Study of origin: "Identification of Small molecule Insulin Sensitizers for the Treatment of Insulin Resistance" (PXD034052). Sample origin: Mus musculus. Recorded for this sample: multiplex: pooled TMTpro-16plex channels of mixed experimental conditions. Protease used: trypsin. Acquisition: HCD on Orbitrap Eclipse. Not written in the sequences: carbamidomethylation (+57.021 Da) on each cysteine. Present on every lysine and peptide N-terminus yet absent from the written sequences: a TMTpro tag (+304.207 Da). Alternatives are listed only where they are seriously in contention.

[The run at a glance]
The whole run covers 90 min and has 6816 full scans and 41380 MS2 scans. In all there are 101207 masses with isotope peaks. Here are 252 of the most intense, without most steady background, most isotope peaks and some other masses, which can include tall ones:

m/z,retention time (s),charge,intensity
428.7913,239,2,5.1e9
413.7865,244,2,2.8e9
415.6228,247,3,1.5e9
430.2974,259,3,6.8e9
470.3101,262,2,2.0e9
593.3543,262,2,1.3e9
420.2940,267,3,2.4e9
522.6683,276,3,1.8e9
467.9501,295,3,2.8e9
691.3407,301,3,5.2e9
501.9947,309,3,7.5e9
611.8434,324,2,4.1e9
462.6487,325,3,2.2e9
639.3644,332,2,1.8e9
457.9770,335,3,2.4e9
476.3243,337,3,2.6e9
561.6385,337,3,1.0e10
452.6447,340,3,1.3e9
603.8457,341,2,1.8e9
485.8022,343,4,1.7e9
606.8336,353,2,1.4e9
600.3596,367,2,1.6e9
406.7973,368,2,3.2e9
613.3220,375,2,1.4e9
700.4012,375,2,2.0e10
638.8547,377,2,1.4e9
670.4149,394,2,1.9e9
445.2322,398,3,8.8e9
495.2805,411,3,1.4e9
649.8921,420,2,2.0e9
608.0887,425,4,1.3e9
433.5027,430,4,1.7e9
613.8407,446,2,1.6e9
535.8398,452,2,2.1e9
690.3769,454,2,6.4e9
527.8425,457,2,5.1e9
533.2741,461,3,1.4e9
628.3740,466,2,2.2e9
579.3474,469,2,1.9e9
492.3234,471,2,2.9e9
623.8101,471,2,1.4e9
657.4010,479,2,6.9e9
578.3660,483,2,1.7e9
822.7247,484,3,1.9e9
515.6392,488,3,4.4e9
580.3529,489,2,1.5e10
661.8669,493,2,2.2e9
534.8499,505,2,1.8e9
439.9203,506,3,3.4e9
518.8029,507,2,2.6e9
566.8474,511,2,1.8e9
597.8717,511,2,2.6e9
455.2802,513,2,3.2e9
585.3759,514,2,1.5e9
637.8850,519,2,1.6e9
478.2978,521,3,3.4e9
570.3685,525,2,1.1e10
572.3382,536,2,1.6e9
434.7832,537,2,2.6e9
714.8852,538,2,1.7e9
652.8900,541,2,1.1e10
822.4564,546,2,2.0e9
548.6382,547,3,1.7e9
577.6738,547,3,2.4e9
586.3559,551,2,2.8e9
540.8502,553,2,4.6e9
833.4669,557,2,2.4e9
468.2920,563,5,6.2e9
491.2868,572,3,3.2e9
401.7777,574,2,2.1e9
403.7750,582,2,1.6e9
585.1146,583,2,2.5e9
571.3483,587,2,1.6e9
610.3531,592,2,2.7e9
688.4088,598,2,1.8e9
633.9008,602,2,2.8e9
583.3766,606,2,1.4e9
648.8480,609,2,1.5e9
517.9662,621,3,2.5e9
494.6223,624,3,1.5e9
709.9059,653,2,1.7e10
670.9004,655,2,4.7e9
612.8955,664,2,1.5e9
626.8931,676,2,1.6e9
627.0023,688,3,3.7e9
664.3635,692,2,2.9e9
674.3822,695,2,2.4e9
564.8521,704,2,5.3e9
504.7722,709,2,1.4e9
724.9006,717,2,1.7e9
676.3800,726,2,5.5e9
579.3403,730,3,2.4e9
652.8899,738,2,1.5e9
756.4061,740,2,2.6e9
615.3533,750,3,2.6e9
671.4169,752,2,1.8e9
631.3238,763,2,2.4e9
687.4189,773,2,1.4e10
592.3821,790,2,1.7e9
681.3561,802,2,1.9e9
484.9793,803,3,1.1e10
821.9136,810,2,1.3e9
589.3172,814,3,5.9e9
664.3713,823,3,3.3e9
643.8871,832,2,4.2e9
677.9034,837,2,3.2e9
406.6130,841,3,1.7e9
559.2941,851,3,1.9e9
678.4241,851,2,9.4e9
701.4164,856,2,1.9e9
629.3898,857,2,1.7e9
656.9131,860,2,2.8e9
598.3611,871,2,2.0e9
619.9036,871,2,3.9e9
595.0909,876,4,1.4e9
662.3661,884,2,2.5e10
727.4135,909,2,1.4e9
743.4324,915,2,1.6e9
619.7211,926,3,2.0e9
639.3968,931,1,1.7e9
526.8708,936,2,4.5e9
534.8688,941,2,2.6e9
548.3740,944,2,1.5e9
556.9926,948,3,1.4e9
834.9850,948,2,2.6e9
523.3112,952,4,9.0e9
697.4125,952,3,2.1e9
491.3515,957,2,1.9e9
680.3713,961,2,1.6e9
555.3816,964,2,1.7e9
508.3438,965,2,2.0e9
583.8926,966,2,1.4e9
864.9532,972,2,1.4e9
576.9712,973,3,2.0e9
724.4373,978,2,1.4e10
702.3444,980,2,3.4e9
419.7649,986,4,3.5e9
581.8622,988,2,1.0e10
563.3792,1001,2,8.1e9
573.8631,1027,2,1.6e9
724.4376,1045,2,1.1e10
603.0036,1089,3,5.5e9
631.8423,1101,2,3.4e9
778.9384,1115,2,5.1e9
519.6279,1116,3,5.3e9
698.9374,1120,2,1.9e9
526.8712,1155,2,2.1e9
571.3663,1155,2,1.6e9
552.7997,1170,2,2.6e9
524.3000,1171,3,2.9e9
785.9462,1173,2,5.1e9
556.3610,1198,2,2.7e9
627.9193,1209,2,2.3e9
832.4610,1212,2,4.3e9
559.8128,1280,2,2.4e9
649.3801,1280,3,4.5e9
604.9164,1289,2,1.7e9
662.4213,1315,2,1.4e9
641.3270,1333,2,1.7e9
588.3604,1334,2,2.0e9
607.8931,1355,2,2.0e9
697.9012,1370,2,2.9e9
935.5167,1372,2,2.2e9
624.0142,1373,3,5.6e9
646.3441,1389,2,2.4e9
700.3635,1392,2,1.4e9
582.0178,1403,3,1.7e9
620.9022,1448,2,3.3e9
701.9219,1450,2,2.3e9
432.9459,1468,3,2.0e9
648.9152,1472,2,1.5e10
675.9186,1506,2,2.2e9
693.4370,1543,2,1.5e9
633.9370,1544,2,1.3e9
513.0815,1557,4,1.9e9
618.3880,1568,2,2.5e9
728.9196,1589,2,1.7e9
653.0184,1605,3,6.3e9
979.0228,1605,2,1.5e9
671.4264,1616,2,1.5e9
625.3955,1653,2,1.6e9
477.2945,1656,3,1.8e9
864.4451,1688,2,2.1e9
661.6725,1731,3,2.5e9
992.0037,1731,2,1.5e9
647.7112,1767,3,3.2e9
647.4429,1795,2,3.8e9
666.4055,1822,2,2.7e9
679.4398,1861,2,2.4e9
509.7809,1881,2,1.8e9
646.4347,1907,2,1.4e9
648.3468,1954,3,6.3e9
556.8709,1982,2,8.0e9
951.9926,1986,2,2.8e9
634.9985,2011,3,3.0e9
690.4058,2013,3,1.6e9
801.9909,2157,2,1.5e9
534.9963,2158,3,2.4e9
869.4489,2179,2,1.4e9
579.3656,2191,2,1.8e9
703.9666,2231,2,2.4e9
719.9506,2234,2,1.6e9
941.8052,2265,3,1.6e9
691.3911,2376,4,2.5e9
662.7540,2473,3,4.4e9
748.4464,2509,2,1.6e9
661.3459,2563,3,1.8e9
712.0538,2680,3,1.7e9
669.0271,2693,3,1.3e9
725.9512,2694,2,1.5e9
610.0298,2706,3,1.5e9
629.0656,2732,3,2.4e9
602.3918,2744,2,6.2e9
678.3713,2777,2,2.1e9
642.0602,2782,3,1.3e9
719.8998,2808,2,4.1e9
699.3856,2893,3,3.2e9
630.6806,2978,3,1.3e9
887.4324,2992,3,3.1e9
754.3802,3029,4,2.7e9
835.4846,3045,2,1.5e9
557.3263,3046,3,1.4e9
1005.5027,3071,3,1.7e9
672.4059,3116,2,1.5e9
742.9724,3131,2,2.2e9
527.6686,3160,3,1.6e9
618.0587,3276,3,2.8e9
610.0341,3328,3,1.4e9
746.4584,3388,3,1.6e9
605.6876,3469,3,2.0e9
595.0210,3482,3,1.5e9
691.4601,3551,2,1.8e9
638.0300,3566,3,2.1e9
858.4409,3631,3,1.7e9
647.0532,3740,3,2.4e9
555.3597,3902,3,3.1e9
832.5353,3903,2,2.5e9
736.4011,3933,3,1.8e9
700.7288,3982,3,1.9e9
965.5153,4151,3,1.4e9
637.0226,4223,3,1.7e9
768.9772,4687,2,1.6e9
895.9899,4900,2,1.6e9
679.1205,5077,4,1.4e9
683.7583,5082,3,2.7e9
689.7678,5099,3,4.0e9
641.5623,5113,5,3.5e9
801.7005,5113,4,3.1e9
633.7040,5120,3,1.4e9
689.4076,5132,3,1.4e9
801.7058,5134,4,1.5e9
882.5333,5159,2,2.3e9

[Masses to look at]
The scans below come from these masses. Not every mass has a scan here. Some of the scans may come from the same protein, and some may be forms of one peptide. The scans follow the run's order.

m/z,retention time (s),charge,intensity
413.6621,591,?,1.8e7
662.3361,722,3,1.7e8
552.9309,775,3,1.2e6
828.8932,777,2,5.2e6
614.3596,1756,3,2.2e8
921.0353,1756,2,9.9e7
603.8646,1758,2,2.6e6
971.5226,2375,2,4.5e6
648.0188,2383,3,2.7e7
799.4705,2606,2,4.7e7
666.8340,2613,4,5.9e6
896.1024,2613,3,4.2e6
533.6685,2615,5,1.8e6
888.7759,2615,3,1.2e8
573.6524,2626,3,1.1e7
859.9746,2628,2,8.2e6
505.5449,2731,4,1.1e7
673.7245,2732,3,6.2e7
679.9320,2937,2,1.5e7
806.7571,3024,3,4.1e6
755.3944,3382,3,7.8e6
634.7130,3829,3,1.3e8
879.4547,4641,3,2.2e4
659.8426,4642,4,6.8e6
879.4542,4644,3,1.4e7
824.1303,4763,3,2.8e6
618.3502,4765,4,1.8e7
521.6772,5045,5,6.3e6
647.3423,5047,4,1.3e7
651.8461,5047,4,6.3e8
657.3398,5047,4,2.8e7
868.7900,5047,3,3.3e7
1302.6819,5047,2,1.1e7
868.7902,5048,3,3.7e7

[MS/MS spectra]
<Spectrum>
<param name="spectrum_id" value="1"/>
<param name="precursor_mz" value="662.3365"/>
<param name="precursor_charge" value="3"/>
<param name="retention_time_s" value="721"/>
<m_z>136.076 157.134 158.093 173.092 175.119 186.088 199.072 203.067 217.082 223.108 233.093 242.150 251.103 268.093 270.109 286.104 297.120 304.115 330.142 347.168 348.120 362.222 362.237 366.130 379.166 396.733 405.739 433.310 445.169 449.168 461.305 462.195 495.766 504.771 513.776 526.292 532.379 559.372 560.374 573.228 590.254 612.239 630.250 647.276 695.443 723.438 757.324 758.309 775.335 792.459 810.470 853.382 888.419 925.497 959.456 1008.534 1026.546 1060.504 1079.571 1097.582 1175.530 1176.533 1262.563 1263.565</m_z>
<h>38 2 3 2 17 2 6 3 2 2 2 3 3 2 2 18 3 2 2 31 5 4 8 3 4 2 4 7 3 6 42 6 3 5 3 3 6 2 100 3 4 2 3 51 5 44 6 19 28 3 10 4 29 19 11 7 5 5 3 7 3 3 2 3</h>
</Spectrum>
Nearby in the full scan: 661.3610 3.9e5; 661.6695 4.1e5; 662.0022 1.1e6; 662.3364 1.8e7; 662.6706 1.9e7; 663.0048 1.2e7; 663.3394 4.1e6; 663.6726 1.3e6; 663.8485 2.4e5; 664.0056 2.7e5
Sequences that fit: {"GVVYSDTALQGQDGDR": 0.99}
From: Death domain-containing membrane protein NRADD (Nradd, Q8CJ26)
Matched peaks: 136.08 -> imm Y | 158.09 -> y1-17 | 173.09 -> int TA | 175.12 -> y1 | 186.09 -> int QG | 199.07 -> int DT-18 | 203.07 -> int SD | 217.08 -> int DT | 223.11 -> int YS-28 | 233.09 -> int YS-18 | 242.15 -> int LQ | 251.10 -> int YS | 286.10 -> int SDT-18 | 304.12 -> int SDT | 330.14 -> y3-17 | 347.17 -> y3 | 348.12 -> int YSD-18 | 362.24 -> b1 | 366.13 -> int YSD | 379.17 -> y7-18^2 | 433.31 -> a2 | 445.17 -> y4-17 | 461.31 -> b2 | 462.20 -> y4 | 532.38 -> a3 | 560.37 -> b3 | 573.23 -> y5-17 | 590.25 -> y5 | 630.25 -> y6-17 | 647.28 -> y6 | 695.44 -> a4 | 723.44 -> b4 | 757.32 -> y7-18 | 758.31 -> y7-17 | 775.34 -> y7 | 792.46 -> b5-18 | 810.47 -> b5 | 888.42 -> y8 | 925.50 -> b6 | 959.46 -> y9 | 1008.53 -> b7-18 | 1026.55 -> b7 | 1060.50 -> y10 | 1079.57 -> b8-18 | 1097.58 -> b8 | 1175.53 -> y11 | 1176.53 -> y11+i | 1262.56 -> y12 | 1263.57 -> y12+i

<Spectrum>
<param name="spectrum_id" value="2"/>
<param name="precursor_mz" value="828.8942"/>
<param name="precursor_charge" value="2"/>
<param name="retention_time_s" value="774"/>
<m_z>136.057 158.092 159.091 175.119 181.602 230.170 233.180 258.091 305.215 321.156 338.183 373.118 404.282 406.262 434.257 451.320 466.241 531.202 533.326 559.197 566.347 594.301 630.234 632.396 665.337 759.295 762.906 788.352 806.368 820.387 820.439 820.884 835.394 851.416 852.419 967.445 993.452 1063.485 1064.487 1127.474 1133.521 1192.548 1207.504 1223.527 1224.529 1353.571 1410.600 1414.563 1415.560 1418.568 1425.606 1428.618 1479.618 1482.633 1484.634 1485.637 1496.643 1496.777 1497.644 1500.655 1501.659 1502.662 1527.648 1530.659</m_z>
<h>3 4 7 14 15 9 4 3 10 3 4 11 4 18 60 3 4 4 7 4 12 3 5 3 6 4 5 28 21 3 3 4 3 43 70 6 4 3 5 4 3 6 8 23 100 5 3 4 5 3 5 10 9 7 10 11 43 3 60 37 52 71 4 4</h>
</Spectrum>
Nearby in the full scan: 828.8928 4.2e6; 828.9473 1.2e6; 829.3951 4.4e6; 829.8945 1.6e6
Sequences that fit: {"EPCDWAQQYR": 0.99}
From: Transmembrane protein 143 (Tmem143, Q8VD26)
Matched peaks: 158.09 -> y1-17 | 159.09 -> imm W | 175.12 -> y1 | 305.22 -> cleaved tag | 321.16 -> y2-17 | 338.18 -> y2 | 373.12 -> int PCD | 406.26 -> a1 | 434.26 -> b1 | 466.24 -> y3 | 559.20 -> int PCDW | 594.30 -> y4 | 630.23 -> int PCDWA | 665.34 -> y5 | 788.35 -> b4-18 | 806.37 -> b4 | 851.42 -> y6 | 1063.49 -> b6 | 1223.53 -> y9

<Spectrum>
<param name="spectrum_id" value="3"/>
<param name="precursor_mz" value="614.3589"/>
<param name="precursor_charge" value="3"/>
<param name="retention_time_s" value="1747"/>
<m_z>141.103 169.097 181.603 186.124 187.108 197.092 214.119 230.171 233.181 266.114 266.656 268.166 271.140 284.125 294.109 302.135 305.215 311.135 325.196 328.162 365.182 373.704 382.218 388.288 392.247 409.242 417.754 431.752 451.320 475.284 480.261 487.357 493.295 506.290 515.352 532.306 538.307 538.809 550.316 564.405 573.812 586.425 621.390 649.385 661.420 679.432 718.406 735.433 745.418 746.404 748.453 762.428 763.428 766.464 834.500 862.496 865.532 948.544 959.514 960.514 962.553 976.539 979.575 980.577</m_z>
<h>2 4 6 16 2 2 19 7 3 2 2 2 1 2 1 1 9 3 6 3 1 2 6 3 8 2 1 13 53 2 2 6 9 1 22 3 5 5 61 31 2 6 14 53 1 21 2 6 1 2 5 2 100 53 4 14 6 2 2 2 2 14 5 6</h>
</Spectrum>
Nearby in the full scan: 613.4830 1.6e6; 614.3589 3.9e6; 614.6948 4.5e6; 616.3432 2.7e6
Sequences that fit: {"STGVNVNVSDLK": 0.99}
From: Lysophospholipase D GDPD1 (Gdpd1, Q9CRY7)
Matched peaks: 169.10 -> int VS-18 | 186.12 -> int VN-28 | 187.11 -> int VS | 214.12 -> int VN | 271.14 -> int GVN | 284.13 -> int VSD-18 | 302.14 -> int VSD | 305.22 -> cleaved tag | 328.16 -> int NVN | 392.25 -> b1 | 451.32 -> y1 | 475.28 -> b2-18 | 493.30 -> b2 | 532.31 -> b3-18 | 550.32 -> b3 | 564.41 -> y2 | 621.39 -> a4 | 649.39 -> b4 | 661.42 -> y3-18 | 679.43 -> y3 | 735.43 -> a5 | 745.42 -> b5-18 | 746.40 -> b5-17 | 748.45 -> y4-18 | 763.43 -> b5 | 766.46 -> y4 | 834.50 -> a6 | 862.50 -> b6 | 865.53 -> y5 | 948.54 -> a7 | 959.51 -> b7-17 | 960.51 -> b7-17+i | 962.55 -> y6-17 | 976.54 -> b7 | 979.58 -> y6 | 980.58 -> y6+i

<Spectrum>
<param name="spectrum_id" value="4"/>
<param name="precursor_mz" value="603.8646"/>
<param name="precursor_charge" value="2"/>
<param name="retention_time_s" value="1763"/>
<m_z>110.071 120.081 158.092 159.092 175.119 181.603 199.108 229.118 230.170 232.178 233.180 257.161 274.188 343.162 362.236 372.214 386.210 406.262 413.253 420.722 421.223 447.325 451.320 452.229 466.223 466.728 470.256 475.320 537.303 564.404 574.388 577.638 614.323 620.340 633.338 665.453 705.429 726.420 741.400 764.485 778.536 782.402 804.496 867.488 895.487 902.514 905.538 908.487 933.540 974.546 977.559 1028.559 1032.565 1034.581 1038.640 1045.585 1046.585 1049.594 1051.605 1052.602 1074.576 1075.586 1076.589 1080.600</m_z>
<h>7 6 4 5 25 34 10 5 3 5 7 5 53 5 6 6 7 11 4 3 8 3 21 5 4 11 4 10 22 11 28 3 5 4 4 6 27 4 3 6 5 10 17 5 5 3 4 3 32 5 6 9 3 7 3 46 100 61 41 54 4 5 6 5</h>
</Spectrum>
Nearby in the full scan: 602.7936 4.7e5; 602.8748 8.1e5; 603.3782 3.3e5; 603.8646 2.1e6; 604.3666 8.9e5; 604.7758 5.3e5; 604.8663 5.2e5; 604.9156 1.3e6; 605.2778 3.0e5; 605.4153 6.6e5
Sequences that fit: {"GLVMVEVR": 0.99}
From: Staphylococcal nuclease domain-containing protein 1 (Snd1, Q78PY7)
Matched peaks: 158.09 -> y1-17 | 175.12 -> y1 | 257.16 -> y2-17 | 274.19 -> y2 | 362.24 -> b1 | 447.33 -> a2 | 475.32 -> b2 | 574.39 -> b3 | 633.34 -> y5 | 705.43 -> b4 | 804.50 -> b5 | 933.54 -> b6

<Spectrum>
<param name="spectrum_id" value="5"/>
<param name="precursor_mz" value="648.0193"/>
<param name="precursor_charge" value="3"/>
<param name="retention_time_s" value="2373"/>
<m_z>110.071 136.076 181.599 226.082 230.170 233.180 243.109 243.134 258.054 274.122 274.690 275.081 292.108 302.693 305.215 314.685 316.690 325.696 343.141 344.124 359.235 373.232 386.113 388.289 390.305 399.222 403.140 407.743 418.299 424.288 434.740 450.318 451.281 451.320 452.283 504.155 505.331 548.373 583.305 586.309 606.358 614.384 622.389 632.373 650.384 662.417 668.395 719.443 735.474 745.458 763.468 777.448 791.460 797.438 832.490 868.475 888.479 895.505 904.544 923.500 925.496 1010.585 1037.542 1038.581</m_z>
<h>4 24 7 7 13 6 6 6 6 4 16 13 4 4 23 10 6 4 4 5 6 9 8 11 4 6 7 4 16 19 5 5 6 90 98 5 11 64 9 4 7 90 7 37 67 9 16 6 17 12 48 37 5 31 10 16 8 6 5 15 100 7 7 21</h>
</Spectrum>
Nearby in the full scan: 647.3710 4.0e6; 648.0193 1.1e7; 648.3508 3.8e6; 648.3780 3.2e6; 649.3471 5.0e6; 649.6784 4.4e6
Sequences that fit: {"FPTLCNQYYK": 0.99}
From: Exportin-4 (Xpo4, Q9ESJ0)
Matched peaks: 136.08 -> imm Y | 243.11 -> int NQ | 274.12 -> int LC | 275.08 -> int CN | 305.22 -> cleaved tag | 403.14 -> int CNQ | 424.29 -> a1 | 451.32 -> y1 | 452.28 -> b1 | 614.38 -> y2 | 622.39 -> a3 | 632.37 -> b3-18 | 650.38 -> b3 | 735.47 -> a4 | 745.46 -> b4-18 | 763.47 -> b4 | 777.45 -> y3 | 888.48 -> y4-17 | 895.51 -> a5 | 923.50 -> b5 | 1037.54 -> b6

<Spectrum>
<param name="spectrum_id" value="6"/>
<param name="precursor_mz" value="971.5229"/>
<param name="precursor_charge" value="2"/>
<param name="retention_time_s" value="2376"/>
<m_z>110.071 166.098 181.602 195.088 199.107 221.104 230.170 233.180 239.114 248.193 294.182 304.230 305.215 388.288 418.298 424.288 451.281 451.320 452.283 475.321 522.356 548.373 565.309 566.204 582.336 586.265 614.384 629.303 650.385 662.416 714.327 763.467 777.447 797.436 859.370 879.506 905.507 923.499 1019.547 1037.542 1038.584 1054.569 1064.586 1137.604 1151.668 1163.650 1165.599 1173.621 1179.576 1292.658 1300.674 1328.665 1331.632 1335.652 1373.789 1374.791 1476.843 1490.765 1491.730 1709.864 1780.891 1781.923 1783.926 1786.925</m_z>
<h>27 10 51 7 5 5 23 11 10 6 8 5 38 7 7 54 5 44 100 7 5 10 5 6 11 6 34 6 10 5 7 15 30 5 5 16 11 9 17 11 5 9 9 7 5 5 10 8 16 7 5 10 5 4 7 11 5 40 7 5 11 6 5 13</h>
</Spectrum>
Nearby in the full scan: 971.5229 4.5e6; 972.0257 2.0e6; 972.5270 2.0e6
Same neutral mass as scan 5, at another charge and at about the same time. Shared peaks include scan 5's b1, b3, b4, b5, b6, y1, y2 and y3.
Sequences that fit: {"FPTLCNQYYK": 0.99}
From: Exportin-4 (Xpo4, Q9ESJ0)
Matched peaks: 199.11 -> int PT | 305.22 -> cleaved tag | 424.29 -> a1 | 451.32 -> y1 | 452.28 -> b1 | 566.20 -> int CNQY | 586.27 -> int PTLCN | 614.38 -> y2 | 650.39 -> b3 | 714.33 -> int PTLCNQ | 763.47 -> b4 | 777.45 -> y3 | 905.51 -> y4 | 923.50 -> b5 | 1019.55 -> y5 | 1037.54 -> b6 | 1137.60 -> a7 | 1165.60 -> b7 | 1179.58 -> y6 | 1292.66 -> y7 | 1300.67 -> a8 | 1328.67 -> b8 | 1490.77 -> y9 | 1491.73 -> b9

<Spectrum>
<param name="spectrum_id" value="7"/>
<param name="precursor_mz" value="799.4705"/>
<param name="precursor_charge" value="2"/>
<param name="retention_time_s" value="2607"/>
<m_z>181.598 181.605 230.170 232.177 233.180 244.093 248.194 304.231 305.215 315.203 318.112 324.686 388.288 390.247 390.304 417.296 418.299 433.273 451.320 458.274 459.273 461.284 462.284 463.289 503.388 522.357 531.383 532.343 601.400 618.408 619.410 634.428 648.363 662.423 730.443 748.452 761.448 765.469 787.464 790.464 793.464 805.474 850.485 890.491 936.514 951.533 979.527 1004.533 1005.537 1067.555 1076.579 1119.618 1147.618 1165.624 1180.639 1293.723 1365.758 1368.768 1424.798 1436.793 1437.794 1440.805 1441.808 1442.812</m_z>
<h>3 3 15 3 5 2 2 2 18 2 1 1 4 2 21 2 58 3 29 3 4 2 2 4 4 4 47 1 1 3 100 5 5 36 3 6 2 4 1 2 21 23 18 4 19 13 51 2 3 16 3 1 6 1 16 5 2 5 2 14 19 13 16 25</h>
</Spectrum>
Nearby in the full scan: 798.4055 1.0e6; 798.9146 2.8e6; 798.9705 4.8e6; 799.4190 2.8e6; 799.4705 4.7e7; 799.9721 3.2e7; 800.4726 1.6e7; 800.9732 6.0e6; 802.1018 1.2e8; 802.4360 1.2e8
Sequences that fit: {"LLMMGEPAK": 0.99}
From: Death domain-containing membrane protein NRADD (Nradd, Q8CJ26)
Matched peaks: 305.22 -> cleaved tag | 318.11 -> int MGE | 390.30 -> a1 | 418.30 -> b1 | 451.32 -> y1 | 503.39 -> a2 | 522.36 -> y2 | 531.38 -> b2 | 601.40 -> y3-18 | 619.41 -> y3 | 634.43 -> a3 | 662.42 -> b3 | 730.44 -> y4-18 | 748.45 -> y4 | 765.47 -> a4 | 787.46 -> y5-18 | 790.46 -> prec-18^2 | 793.46 -> b4 | 805.47 -> y5 | 850.49 -> b5 | 936.51 -> y6 | 951.53 -> a6 | 979.53 -> b6 | 1067.56 -> y7 | 1076.58 -> b7 | 1119.62 -> a8 | 1147.62 -> b8 | 1180.64 -> y8

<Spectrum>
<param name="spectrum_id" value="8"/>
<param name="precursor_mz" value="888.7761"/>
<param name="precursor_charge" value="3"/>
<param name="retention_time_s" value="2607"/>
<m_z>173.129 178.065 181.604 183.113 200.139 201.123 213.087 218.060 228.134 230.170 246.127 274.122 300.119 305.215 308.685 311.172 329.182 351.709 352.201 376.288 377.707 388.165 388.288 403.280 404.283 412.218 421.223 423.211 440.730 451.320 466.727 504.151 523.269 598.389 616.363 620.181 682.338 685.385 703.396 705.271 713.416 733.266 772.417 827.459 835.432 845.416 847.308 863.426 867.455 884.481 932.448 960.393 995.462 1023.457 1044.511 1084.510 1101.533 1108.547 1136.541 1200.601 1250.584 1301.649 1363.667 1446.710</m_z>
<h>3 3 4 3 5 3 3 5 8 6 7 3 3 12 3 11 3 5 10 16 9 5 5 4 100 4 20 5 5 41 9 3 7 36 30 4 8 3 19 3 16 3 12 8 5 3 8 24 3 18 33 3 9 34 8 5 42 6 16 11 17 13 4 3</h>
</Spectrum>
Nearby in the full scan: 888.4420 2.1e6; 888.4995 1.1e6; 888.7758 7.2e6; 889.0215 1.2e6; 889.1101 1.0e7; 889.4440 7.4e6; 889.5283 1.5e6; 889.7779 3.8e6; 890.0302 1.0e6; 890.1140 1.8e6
Sequences that fit: {"VPDSCCINITVGCGNDFK": 0.99}
From: CD63 antigen (Cd63, P41731)
Matched peaks: 173.13 -> int TV-28 | 183.11 -> int TV-18 | 200.14 -> int IN-28 | 201.12 -> int TV | 213.09 -> int PD | 218.06 -> int GC | 228.13 -> int IN | 246.13 -> int CI-28 | 274.12 -> int CI | 300.12 -> int PDS | 305.22 -> cleaved tag | 311.17 -> int NIT-18 | 329.18 -> int NIT | 376.29 -> a1 | 388.17 -> int CIN | 404.28 -> b1 | 451.32 -> y1 | 598.39 -> y2 | 616.36 -> b3 | 620.18 -> int PDSCC | 685.39 -> b4-18 | 703.40 -> b4 | 713.42 -> y3 | 733.27 -> int PDSCCI | 827.46 -> y4 | 835.43 -> a5 | 845.42 -> b5-18 | 863.43 -> b5 | 867.46 -> y5-17 | 884.48 -> y5 | 995.46 -> a6 | 1023.46 -> b6 | 1044.51 -> y6 | 1084.51 -> y7-17 | 1101.53 -> y7 | 1108.55 -> a7 | 1136.54 -> b7 | 1200.60 -> y8 | 1250.58 -> b8 | 1301.65 -> y9 | 1363.67 -> b9 | 1446.71 -> b10-18

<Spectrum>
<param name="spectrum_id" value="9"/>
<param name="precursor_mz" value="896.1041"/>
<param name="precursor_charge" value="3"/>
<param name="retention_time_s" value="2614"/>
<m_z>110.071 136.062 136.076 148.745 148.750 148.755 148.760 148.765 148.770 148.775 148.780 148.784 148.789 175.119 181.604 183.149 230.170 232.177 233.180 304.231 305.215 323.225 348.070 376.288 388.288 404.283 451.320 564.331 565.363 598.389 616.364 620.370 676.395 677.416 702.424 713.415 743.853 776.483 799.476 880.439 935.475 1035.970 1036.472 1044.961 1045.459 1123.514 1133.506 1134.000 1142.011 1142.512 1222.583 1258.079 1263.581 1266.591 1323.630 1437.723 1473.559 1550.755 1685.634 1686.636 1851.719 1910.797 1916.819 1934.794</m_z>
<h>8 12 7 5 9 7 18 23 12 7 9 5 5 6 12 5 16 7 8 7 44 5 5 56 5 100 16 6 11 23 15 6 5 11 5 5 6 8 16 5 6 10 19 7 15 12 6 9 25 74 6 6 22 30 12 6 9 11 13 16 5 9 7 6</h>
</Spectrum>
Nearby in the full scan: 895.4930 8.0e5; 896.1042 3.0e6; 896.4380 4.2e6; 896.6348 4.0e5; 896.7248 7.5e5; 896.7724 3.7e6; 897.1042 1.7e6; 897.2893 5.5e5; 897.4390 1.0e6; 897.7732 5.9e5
Sequences that fit: {"VPDSCCINITVGCGNDFK plus a sodium ion in place of a proton (+21.982 Da), site not determined": 0.40, "another sequence or form": 0.60}
From: CD63 antigen (Cd63, P41731), if the peptide is right
Matched peaks: 305.22 -> cleaved tag | 376.29 -> a1 | 404.28 -> b1 | 451.32 -> y1 | 598.39 -> y2 | 616.36 -> b3 | 1035.97 -> y15^2 | 1036.47 -> y15^2+i | 1123.51 -> y7 | 1133.51 -> y17-17^2 | 1134.00 -> y17-17^2+i | 1142.01 -> y17^2 | 1222.58 -> y8 | 1323.63 -> y9 | 1550.76 -> y11

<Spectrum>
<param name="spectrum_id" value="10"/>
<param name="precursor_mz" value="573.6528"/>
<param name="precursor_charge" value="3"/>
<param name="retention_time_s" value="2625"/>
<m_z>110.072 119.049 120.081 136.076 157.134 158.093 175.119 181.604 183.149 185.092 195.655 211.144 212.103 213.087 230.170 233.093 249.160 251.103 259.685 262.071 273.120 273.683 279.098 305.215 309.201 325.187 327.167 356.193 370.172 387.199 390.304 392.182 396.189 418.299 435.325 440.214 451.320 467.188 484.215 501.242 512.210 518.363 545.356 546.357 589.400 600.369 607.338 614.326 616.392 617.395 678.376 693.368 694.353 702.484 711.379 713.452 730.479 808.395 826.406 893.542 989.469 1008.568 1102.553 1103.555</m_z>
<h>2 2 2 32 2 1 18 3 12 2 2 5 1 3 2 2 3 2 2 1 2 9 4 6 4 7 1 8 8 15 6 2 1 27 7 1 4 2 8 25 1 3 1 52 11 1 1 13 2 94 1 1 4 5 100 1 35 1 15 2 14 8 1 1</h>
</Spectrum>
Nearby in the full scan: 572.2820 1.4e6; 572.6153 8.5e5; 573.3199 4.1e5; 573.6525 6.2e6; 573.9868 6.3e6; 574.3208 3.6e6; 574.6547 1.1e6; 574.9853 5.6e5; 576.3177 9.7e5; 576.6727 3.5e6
Sequences that fit: {"LQALYDPINPDR": 0.50, "IQALYDPINPDR": 0.50}
Mass alone cannot separate the I and L versions.
From: Transmembrane protein 143 (Tmem143, Q8VD26)
Matched peaks, assuming the first: 136.08 -> imm Y | 158.09 -> y1-17 | 175.12 -> y1 | 183.15 -> int PI-28 | 185.09 -> int DP-28 | 211.14 -> int PI | 212.10 -> int NP | 213.09 -> int DP | 251.10 -> int YD-28 | 273.12 -> y2-17 | 279.10 -> int YD | 305.22 -> cleaved tag | 325.19 -> int PIN | 356.19 -> y6^2 | 370.17 -> y3-17 | 387.20 -> y3 | 390.30 -> a1 | 392.18 -> int LYD | 418.30 -> b1 | 440.21 -> int DPIN | 484.22 -> y4-17 | 501.24 -> y4 | 518.36 -> a2 | 546.36 -> b2 | 589.40 -> a3 | 600.37 -> b3-17 | 614.33 -> y5 | 617.40 -> b3 | 693.37 -> y6-18 | 694.35 -> y6-17 | 702.48 -> a4 | 711.38 -> y6 | 713.45 -> b4-17 | 730.48 -> b4 | 808.40 -> y7-18 | 826.41 -> y7 | 893.54 -> b5 | 989.47 -> y8 | 1008.57 -> b6 | 1102.55 -> y9 | 1103.56 -> y9+i

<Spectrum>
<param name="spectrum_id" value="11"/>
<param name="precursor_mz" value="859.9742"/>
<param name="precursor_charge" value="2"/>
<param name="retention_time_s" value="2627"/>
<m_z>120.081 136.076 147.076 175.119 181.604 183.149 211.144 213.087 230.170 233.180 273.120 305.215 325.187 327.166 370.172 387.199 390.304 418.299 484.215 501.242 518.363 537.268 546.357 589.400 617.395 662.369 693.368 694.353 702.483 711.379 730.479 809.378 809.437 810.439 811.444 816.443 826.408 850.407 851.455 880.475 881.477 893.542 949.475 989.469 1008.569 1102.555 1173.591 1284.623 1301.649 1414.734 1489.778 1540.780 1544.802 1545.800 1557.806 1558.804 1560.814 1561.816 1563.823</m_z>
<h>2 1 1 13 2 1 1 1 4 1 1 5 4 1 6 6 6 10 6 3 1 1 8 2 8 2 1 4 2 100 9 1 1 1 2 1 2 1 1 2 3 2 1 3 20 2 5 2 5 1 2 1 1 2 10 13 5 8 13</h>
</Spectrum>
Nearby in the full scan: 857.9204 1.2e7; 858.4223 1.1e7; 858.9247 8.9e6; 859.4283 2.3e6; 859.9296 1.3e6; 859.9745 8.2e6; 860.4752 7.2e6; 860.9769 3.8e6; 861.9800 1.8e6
Sequences that fit: {"LQALYDPINPDR": 0.50, "IQALYDPINPDR": 0.50}
Mass alone cannot separate the I and L versions.
From: Transmembrane protein 143 (Tmem143, Q8VD26)
Matched peaks, assuming the first: 136.08 -> imm Y | 175.12 -> y1 | 183.15 -> int PI-28 | 211.14 -> int PI | 213.09 -> int DP | 273.12 -> y2-17 | 305.22 -> cleaved tag | 325.19 -> int PIN | 370.17 -> y3-17 | 387.20 -> y3 | 390.30 -> a1 | 418.30 -> b1 | 484.22 -> y4-17 | 501.24 -> y4 | 518.36 -> a2 | 537.27 -> int PINPD | 546.36 -> b2 | 589.40 -> a3 | 617.40 -> b3 | 693.37 -> y6-18 | 694.35 -> y6-17 | 702.48 -> a4 | 711.38 -> y6 | 730.48 -> b4 | 809.38 -> y7-17 | 826.41 -> y7 | 851.46 -> prec-17^2 | 893.54 -> b5 | 989.47 -> y8 | 1008.57 -> b6 | 1102.56 -> y9 | 1173.59 -> y10 | 1284.62 -> y11-17 | 1301.65 -> y11

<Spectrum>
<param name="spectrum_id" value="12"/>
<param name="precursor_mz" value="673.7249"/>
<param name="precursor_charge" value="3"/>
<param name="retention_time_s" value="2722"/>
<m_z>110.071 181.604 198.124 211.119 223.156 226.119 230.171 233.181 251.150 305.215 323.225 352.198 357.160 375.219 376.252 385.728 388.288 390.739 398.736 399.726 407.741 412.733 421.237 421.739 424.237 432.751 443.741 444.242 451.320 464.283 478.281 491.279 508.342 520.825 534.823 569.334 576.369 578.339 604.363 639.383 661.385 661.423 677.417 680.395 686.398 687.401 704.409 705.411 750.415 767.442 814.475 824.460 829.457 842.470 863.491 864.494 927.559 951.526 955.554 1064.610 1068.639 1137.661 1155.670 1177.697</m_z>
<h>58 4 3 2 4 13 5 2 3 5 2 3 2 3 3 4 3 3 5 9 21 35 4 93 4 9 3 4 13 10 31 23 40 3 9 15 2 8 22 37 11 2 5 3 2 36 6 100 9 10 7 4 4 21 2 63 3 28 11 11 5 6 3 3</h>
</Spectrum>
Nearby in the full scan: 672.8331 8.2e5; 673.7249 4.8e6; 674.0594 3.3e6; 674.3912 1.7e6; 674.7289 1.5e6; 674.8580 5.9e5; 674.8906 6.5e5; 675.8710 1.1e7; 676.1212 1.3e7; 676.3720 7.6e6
Sequences that fit: {"ADLTHLLSPQMGK": 0.99}
From: Exportin-4 (Xpo4, Q9ESJ0)
Matched peaks: 110.07 -> imm H | 198.12 -> int PQ-28 | 223.16 -> int HL-28 | 226.12 -> int PQ | 251.15 -> int HL | 305.22 -> cleaved tag | 352.20 -> int LTH | 357.16 -> int PQM | 376.25 -> b1 | 412.73 -> b5-18^2 | 421.74 -> b5^2 | 424.24 -> y5-17^2 | 432.75 -> y5^2 | 451.32 -> y1 | 478.28 -> b6^2 | 491.28 -> b2 | 508.34 -> y2 | 534.82 -> b7^2 | 569.33 -> b8-18^2 | 576.37 -> a3 | 578.34 -> b8^2 | 604.36 -> b3 | 639.38 -> y3 | 677.42 -> a4 | 687.40 -> b4-18 | 705.41 -> b4 | 750.42 -> y4-17 | 767.44 -> y4 | 814.48 -> a5 | 824.46 -> b5-18 | 842.47 -> b5 | 864.49 -> y5 | 927.56 -> a6 | 951.53 -> y6 | 955.55 -> b6 | 1064.61 -> y7 | 1068.64 -> b7 | 1137.66 -> b8-18 | 1155.67 -> b8 | 1177.70 -> y8

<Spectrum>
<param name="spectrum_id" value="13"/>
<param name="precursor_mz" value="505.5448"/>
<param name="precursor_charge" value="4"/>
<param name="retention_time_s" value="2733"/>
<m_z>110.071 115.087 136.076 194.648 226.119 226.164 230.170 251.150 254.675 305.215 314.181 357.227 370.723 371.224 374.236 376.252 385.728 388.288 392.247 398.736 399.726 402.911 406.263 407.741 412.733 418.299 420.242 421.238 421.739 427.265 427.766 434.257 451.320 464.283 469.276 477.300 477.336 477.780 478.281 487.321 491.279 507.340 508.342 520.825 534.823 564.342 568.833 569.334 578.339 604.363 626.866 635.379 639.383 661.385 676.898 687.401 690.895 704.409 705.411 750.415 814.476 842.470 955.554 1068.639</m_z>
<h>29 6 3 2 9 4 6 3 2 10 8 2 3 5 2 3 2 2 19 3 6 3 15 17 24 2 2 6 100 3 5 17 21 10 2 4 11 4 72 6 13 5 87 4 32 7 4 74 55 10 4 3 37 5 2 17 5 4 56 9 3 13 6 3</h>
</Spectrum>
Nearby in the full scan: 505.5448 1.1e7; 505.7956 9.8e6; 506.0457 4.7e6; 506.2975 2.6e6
Same neutral mass as scan 12, in a different charge state and at about the same time. Shared peaks include that scan's b6, b6^2, b7, b7^2, b8^2, y1, y2 and y3.
Sequences that fit: {"ADLTHLLSPQMGK": 0.99}
From: Exportin-4 (Xpo4, Q9ESJ0)
Matched peaks: 110.07 -> imm H | 226.12 -> int PQ | 226.16 -> y1^2 | 251.15 -> int HL | 254.68 -> y2^2 | 305.22 -> cleaved tag | 376.25 -> b1 | 412.73 -> b5-18^2 | 421.74 -> b5^2 | 451.32 -> y1 | 469.28 -> b6-18^2 | 478.28 -> b6^2 | 491.28 -> b2 | 508.34 -> y2 | 534.82 -> b7^2 | 569.33 -> b8-18^2 | 578.34 -> b8^2 | 604.36 -> b3 | 626.87 -> b9^2 | 639.38 -> y3 | 687.40 -> b4-18 | 690.90 -> b10^2 | 705.41 -> b4 | 750.42 -> y4-17 | 814.48 -> a5 | 842.47 -> b5 | 955.55 -> b6 | 1068.64 -> b7

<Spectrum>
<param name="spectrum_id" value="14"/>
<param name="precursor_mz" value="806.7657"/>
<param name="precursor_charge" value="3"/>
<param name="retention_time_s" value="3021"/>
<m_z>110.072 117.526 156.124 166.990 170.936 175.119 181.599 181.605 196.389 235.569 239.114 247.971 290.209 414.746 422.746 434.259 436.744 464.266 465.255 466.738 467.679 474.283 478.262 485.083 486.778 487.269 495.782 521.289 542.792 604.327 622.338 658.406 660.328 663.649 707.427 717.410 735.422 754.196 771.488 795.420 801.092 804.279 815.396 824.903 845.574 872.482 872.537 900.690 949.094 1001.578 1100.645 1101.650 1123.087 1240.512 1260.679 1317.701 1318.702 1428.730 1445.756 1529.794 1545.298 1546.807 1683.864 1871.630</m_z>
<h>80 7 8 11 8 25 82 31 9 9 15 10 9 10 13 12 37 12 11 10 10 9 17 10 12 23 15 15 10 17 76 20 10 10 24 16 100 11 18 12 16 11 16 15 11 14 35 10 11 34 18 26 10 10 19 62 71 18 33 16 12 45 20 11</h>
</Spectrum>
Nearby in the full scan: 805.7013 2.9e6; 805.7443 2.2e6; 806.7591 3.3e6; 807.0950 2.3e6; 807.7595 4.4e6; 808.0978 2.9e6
Sequences that fit: {"ESTIHTQGCVETIAIWLR": 0.99}
From: CD63 antigen (Cd63, P41731)
Matched peaks: 110.07 -> imm H | 175.12 -> y1 | 239.11 -> int HT | 434.26 -> b1 | 436.74 -> b5^2 | 474.28 -> y3 | 478.26 -> b6-18^2 | 487.27 -> b6^2 | 521.29 -> b2 | 604.33 -> b3-18 | 622.34 -> b3 | 658.41 -> y5 | 707.43 -> a4 | 717.41 -> b4-18 | 735.42 -> b4 | 771.49 -> y6 | 801.09 -> prec-17^3 | 815.40 -> b12-18^2 | 872.48 -> b5 | 872.54 -> y7 | 1001.58 -> y8 | 1100.65 -> y9 | 1260.68 -> y10 | 1317.70 -> y11 | 1318.70 -> y11+i | 1428.73 -> y12-17 | 1445.76 -> y12 | 1529.79 -> y13-17 | 1546.81 -> y13 | 1683.86 -> y14

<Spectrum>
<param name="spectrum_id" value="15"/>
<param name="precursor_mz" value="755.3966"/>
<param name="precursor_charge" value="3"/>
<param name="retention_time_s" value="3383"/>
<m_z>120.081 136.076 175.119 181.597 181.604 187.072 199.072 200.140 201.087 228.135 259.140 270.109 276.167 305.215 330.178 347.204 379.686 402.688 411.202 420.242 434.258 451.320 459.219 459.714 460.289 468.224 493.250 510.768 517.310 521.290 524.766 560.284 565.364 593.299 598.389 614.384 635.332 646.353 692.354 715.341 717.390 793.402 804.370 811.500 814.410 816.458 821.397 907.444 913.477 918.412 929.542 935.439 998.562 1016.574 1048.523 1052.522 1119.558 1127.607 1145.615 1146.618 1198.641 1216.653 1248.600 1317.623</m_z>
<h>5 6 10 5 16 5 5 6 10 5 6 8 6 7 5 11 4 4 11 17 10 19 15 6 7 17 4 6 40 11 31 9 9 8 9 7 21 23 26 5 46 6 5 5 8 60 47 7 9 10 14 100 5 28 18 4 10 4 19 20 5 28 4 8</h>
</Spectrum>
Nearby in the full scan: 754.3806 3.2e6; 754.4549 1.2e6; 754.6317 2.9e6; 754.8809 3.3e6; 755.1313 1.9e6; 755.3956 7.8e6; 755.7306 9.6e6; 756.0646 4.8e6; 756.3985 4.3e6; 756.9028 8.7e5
Sequences that fit: {"DTNGENIAESLVAEGLATR": 0.99}
From: Staphylococcal nuclease domain-containing protein 1 (Snd1, Q78PY7)
Matched peaks: 175.12 -> y1 | 187.07 -> int GE | 200.14 -> int NI-28 | 201.09 -> int AE | 228.14 -> int NI | 259.14 -> y2-17 | 276.17 -> y2 | 305.22 -> cleaved tag | 330.18 -> y3-17 | 347.20 -> y3 | 420.24 -> b1 | 460.29 -> y4 | 517.31 -> y5 | 521.29 -> b2 | 635.33 -> b3 | 646.35 -> y6 | 692.35 -> b4 | 717.39 -> y7 | 793.40 -> a5 | 804.37 -> b5-17 | 816.46 -> y8 | 821.40 -> b5 | 907.44 -> a6 | 918.41 -> b6-17 | 929.54 -> y9 | 935.44 -> b6 | 998.56 -> y10-18 | 1016.57 -> y10 | 1048.52 -> b7 | 1119.56 -> b8 | 1127.61 -> y11-18 | 1145.62 -> y11 | 1146.62 -> y11+i | 1198.64 -> y12-18 | 1216.65 -> y12 | 1248.60 -> b9 | 1317.62 -> b10-18

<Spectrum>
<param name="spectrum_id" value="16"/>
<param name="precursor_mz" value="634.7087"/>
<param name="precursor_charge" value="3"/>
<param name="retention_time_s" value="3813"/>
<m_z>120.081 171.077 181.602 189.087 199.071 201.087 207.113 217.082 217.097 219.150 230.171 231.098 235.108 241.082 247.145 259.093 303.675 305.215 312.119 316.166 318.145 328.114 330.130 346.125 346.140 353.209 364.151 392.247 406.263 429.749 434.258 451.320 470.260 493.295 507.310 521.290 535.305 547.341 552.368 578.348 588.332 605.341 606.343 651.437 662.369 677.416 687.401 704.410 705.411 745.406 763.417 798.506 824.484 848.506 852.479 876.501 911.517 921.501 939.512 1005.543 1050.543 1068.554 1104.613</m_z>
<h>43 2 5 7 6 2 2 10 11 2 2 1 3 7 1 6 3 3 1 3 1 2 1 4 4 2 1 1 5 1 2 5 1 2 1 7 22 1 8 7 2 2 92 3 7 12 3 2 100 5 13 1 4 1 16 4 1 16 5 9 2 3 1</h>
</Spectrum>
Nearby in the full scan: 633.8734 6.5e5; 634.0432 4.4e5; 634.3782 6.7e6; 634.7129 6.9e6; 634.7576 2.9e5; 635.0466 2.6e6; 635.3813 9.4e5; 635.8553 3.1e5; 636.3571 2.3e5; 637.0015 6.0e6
Sequences that fit: {"ELDTIEVFVTK": 0.99}
From: Alpha/beta hydrolase domain-containing protein 17A (Abhd17a, Q99JW1)
Matched peaks: 120.08 -> imm F | 305.22 -> cleaved tag | 406.26 -> a1 | 434.26 -> b1 | 451.32 -> y1 | 547.34 -> b2 | 552.37 -> y2 | 651.44 -> y3 | 662.37 -> b3 | 745.41 -> b4-18 | 763.42 -> b4 | 798.51 -> y4 | 848.51 -> a5 | 876.50 -> b5 | 1005.54 -> b6 | 1104.61 -> b7

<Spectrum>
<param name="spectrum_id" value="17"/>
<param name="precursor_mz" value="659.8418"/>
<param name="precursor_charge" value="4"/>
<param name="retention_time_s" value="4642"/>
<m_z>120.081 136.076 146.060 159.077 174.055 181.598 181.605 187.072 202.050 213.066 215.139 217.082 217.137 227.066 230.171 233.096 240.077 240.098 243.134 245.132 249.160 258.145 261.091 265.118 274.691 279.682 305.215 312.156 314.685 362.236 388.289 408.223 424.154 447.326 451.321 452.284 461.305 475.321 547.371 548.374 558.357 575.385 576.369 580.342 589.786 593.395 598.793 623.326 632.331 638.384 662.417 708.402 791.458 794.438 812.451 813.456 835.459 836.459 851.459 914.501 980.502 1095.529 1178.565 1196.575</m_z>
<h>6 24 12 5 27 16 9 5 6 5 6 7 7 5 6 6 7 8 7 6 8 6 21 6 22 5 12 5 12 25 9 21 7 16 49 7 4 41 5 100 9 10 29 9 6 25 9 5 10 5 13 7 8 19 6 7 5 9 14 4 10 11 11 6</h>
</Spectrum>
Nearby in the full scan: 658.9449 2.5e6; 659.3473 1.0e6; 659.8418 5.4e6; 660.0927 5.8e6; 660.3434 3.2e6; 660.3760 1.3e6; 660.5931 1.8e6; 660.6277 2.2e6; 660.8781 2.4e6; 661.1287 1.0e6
Sequences that fit: {"GITW(+31.99)GEDTLMEYLENPK": 0.90}
From: Cytochrome c, somatic (Cycs, P62897)
Matched peaks: 136.08 -> imm Y | 159.08 -> int GE-28 | 187.07 -> int GE | 215.14 -> int IT | 217.08 -> int DT | 217.14 -> int LM-28 | 233.10 -> int ME-28 | 243.13 -> int LE | 245.13 -> int LM | 261.09 -> int ME | 274.69 -> y2^2 | 305.22 -> cleaved tag | 362.24 -> b1 | 424.15 -> int MEY | 447.33 -> a2 | 451.32 -> y1 | 475.32 -> b2 | 548.37 -> y2 | 558.36 -> b3-18 | 576.37 -> b3 | 662.42 -> y3 | 791.46 -> y4 | 794.44 -> b4 | 851.46 -> b5 | 980.50 -> b6 | 1095.53 -> b7 | 1178.57 -> b8-18 | 1196.58 -> b8

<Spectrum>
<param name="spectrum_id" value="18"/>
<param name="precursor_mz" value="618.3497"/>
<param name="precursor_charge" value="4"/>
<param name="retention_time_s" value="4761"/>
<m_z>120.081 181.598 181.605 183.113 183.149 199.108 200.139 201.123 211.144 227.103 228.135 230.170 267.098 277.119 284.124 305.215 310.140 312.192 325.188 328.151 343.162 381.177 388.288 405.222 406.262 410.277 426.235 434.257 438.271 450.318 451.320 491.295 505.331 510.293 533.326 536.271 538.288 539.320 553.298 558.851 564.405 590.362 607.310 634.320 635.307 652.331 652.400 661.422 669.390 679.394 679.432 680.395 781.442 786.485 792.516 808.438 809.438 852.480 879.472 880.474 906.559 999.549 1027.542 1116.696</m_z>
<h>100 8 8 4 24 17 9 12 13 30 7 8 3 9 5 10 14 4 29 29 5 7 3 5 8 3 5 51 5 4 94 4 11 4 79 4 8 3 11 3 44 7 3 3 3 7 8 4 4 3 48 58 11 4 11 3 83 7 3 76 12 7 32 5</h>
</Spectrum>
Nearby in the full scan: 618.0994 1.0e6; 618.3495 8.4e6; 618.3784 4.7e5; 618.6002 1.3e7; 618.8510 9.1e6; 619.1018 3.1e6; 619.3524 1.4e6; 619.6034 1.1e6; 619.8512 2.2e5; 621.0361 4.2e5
Sequences that fit: {"EVFEAFPETPINIDIK": 0.99}
From: Lysophospholipase D GDPD1 (Gdpd1, Q9CRY7)
Matched peaks: 120.08 -> imm F | 183.15 -> int PI-28 | 199.11 -> int TP | 200.14 -> int IN-28 | 211.14 -> int PI | 227.10 -> int PE | 228.14 -> int IN | 277.12 -> int FE | 305.22 -> cleaved tag | 310.14 -> int PET-18 | 312.19 -> int TPI | 325.19 -> int PIN | 328.15 -> int PET | 343.16 -> int NID | 406.26 -> a1 | 426.24 -> int TPIN | 434.26 -> b1 | 438.27 -> int PINI | 451.32 -> y1 | 505.33 -> a2 | 533.33 -> b2 | 538.29 -> int PETPI | 553.30 -> int PINID | 558.85 -> y7^2 | 564.41 -> y2 | 652.33 -> int PETPIN | 652.40 -> a3 | 661.42 -> y3-18 | 679.43 -> y3 | 680.40 -> b3 | 781.44 -> a4 | 792.52 -> y4 | 809.44 -> b4 | 852.48 -> a5 | 880.47 -> b5 | 906.56 -> y5 | 999.55 -> a6 | 1027.54 -> b6 | 1116.70 -> y7

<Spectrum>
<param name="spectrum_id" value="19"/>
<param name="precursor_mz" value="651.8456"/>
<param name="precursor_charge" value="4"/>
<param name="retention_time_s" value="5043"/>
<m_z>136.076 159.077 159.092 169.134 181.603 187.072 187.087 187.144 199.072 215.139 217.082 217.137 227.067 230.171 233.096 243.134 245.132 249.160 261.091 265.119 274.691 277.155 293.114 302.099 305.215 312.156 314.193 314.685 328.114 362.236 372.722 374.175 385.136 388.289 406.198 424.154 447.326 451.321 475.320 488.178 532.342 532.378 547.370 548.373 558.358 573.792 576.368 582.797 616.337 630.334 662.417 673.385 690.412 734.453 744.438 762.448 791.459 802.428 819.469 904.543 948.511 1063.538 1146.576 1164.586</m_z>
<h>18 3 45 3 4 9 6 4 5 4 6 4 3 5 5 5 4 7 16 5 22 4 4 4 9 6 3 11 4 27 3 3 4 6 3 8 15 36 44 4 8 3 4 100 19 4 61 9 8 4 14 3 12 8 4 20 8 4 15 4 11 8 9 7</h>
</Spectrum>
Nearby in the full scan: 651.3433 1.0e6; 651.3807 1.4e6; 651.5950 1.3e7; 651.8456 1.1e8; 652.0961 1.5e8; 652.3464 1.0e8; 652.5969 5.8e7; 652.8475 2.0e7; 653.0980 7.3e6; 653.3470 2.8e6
Relative to scan 17, the neutral mass is about 31.98 Da lighter. The peaks in common include scan 17's b1, b2, b3, y1, y2, y2^2, y3 and y4. Shifted by that mass: that scan's b4 to 762.45, b5 to 819.47, b6 to 948.51, b7 to 1063.54, b8 to 1164.59.
Sequences that fit: {"GITWGEDTLMEYLENPK": 0.99}
From: Cytochrome c, somatic (Cycs, P62897)
Matched peaks: 136.08 -> imm Y | 159.08 -> int GE-28 | 159.09 -> imm W | 187.07 -> int GE | 187.14 -> int IT-28 | 199.07 -> int DT-18 | 215.14 -> int IT | 217.08 -> int DT | 217.14 -> int LM-28 | 233.10 -> int ME-28 | 243.13 -> int LE | 245.13 -> int LM | 249.16 -> int YL-28 | 261.09 -> int ME | 265.12 -> int EY-28 | 274.69 -> y2^2 | 277.16 -> int YL | 293.11 -> int EY | 302.10 -> int GED | 305.22 -> cleaved tag | 362.24 -> b1 | 374.18 -> int LME | 406.20 -> int EYL | 424.15 -> int MEY | 447.33 -> a2 | 451.32 -> y1 | 475.32 -> b2 | 488.18 -> int WGED | 548.37 -> y2 | 558.36 -> b3-18 | 576.37 -> b3 | 662.42 -> y3 | 734.45 -> a4 | 744.44 -> b4-18 | 762.45 -> b4 | 791.46 -> y4 | 819.47 -> b5 | 904.54 -> y5 | 948.51 -> b6 | 1063.54 -> b7 | 1146.58 -> b8-18 | 1164.59 -> b8

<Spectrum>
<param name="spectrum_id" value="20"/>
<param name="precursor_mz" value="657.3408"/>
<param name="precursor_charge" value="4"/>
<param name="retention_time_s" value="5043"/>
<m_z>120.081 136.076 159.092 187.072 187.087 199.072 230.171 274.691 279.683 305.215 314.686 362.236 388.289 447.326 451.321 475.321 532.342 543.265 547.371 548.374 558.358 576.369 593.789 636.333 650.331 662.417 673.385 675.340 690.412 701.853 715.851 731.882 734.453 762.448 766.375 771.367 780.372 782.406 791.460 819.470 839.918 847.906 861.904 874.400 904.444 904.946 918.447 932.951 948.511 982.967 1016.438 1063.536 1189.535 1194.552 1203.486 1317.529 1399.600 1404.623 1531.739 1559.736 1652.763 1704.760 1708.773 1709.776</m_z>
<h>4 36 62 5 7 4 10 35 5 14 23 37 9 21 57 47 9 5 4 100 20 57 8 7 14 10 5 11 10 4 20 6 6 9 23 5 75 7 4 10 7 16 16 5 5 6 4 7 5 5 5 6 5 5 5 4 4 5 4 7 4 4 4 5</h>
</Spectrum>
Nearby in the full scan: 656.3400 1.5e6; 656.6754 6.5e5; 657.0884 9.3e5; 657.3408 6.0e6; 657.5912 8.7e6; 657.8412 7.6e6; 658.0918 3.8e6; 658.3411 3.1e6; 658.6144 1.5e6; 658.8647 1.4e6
Relative to scan 19, this peptide measures about 21.98 Da heavier. Shared peaks include that scan's b5, b6, b7, y1, y2, y2^2, y3 and y4.
Sequences that fit: {"GITWGEDTLMEYLENPK plus a sodium ion in place of a proton (+21.982 Da), site not determined": 0.90}
From: Cytochrome c, somatic (Cycs, P62897)
Matched peaks: 136.08 -> imm Y | 159.09 -> imm W | 187.07 -> int GE | 274.69 -> y2^2 | 305.22 -> cleaved tag | 362.24 -> b1 | 447.33 -> a2 | 451.32 -> y1 | 475.32 -> b2 | 548.37 -> y2 | 558.36 -> b3-18 | 576.37 -> b3 | 662.42 -> y3 | 675.34 -> y8^2 | 731.88 -> y9^2 | 734.45 -> a4 | 762.45 -> b4 | 782.41 -> y10^2 | 791.46 -> y4 | 819.47 -> b5 | 839.92 -> y11^2 | 904.44 -> y12^2 | 904.95 -> y12^2+i | 932.95 -> y13^2 | 948.51 -> b6 | 1063.54 -> b7 | 1531.74 -> a11 | 1559.74 -> b11

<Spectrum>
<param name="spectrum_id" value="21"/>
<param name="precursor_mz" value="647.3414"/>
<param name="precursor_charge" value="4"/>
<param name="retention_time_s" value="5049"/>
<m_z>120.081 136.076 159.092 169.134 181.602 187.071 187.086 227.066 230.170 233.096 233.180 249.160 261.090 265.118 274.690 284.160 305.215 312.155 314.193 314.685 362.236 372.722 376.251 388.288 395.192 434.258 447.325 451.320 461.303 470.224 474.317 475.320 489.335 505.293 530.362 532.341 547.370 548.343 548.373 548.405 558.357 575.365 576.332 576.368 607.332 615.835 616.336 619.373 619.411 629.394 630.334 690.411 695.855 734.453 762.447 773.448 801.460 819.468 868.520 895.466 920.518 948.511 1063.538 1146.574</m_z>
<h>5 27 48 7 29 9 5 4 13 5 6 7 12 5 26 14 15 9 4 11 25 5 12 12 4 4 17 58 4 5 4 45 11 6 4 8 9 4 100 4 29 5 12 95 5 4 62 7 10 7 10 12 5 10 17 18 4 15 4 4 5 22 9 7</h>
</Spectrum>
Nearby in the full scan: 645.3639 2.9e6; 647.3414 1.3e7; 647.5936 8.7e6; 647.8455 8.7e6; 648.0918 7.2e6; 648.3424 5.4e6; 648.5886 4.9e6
Compared with scan 19, the neutral mass is about 18.02 Da lighter. Recurring here: scan 19's b3, b4, b5, b6, b7, y1, y2 and y2^2. Moved by the same mass: that scan's b8 to 1146.57.
Sequences that fit: {"GITWGEDT(-18.01)LMEYLENPK": 0.80, "GITWGEDTLMEYLE(-18.01)NPK": 0.05, "another sequence or form": 0.15}
Positional isomers that this scan does not fully resolve.
From: Cytochrome c, somatic (Cycs, P62897)
Matched peaks, assuming the first: 136.08 -> imm Y | 159.09 -> imm W | 187.07 -> int GE | 233.10 -> int ME-28 | 261.09 -> int ME | 274.69 -> y2^2 | 305.22 -> cleaved tag | 312.16 -> int DT(-18.01)L | 362.24 -> b1 | 447.33 -> a2 | 451.32 -> y1 | 475.32 -> b2 | 530.36 -> y2-18 | 548.37 -> y2 | 558.36 -> b3-18 | 576.37 -> b3 | 734.45 -> a4 | 762.45 -> b4 | 773.45 -> y4-18 | 801.46 -> b5-18 | 819.47 -> b5 | 920.52 -> a6 | 948.51 -> b6 | 1063.54 -> b7 | 1146.57 -> b8

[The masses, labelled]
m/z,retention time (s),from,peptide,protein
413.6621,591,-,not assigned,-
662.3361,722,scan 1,GVVYSDTALQGQDGDR,Nradd
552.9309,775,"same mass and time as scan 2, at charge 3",EPCDWAQQYR,Tmem143
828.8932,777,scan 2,EPCDWAQQYR,Tmem143
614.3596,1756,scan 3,STGVNVNVSDLK,Gdpd1
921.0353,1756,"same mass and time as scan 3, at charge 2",STGVNVNVSDLK,Gdpd1
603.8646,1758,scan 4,GLVMVEVR,Snd1
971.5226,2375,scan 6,FPTLCNQYYK,Xpo4
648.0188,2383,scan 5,FPTLCNQYYK,Xpo4
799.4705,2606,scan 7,LLMMGEPAK,Nradd
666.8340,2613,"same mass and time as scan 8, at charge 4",VPDSCCINITVGCGNDFK,Cd63
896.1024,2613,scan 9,"VPDSCCINITVGCGNDFK and a sodium ion in place of a proton (+21.982 Da), position not fixed by the fragments (only a guess)","Cd63, if the peptide is right"
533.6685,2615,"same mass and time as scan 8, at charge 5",VPDSCCINITVGCGNDFK,Cd63
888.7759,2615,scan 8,VPDSCCINITVGCGNDFK,Cd63
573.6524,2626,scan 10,LQALYDPINPDR (I or L uncertain),Tmem143
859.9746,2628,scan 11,LQALYDPINPDR (I or L uncertain),Tmem143
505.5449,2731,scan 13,ADLTHLLSPQMGK,Xpo4
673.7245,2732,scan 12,ADLTHLLSPQMGK,Xpo4
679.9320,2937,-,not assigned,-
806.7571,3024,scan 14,ESTIHTQGCVETIAIWLR,Cd63
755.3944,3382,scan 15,DTNGENIAESLVAEGLATR,Snd1
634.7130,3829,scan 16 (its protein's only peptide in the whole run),ELDTIEVFVTK,Abhd17a (rests on one peptide)
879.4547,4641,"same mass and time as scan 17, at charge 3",GITW(+31.99)GEDTLMEYLENPK,Cycs
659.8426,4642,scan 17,GITW(+31.99)GEDTLMEYLENPK,Cycs
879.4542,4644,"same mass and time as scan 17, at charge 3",GITW(+31.99)GEDTLMEYLENPK,Cycs
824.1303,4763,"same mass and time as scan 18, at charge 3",EVFEAFPETPINIDIK,Gdpd1
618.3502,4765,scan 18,EVFEAFPETPINIDIK,Gdpd1
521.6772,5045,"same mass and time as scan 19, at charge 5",GITWGEDTLMEYLENPK,Cycs
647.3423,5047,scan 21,GITWGEDT(-18.01)LMEYLENPK (site uncertain),Cycs
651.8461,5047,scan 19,GITWGEDTLMEYLENPK,Cycs
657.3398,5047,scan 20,"GITWGEDTLMEYLENPK and a sodium ion in place of a proton (+21.982 Da), position not fixed by the fragments",Cycs
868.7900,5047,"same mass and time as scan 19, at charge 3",GITWGEDTLMEYLENPK,Cycs
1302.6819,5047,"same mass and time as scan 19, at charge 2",GITWGEDTLMEYLENPK,Cycs
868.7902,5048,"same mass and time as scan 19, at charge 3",GITWGEDTLMEYLENPK,Cycs

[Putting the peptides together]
- Scans 1 and 7: 2 peptides of Death domain-containing membrane protein NRADD (Nradd, Q8CJ26). These scans cover residues 8-23 and 148-156 of its 228 residues.
- Scans 2, 10 and 11: 2 peptides of Transmembrane protein 143 (Tmem143, Q8VD26). These scans cover residues 59-68 and 119-130 of its 458 residues.
- Scans 3 and 18: 2 peptides of Lysophospholipase D GDPD1 (Gdpd1, Q9CRY7). These scans cover residues 94-105 and 138-153 of its 314 residues.
- Scans 4 and 15: 2 peptides of Staphylococcal nuclease domain-containing protein 1 (Snd1, Q78PY7). These scans cover residues 117-135 and 859-866 of its 910 residues.
- Scans 5, 6, 12 and 13: 2 peptides of Exportin-4 (Xpo4, Q9ESJ0). These scans cover residues 624-636 and 973-982 of its 1151 residues.
- Scans 8 and 14: 2 peptides of CD63 antigen (Cd63, P41731). These scans cover residues 165-200 of its 238 residues. Scan 9 may belong here too.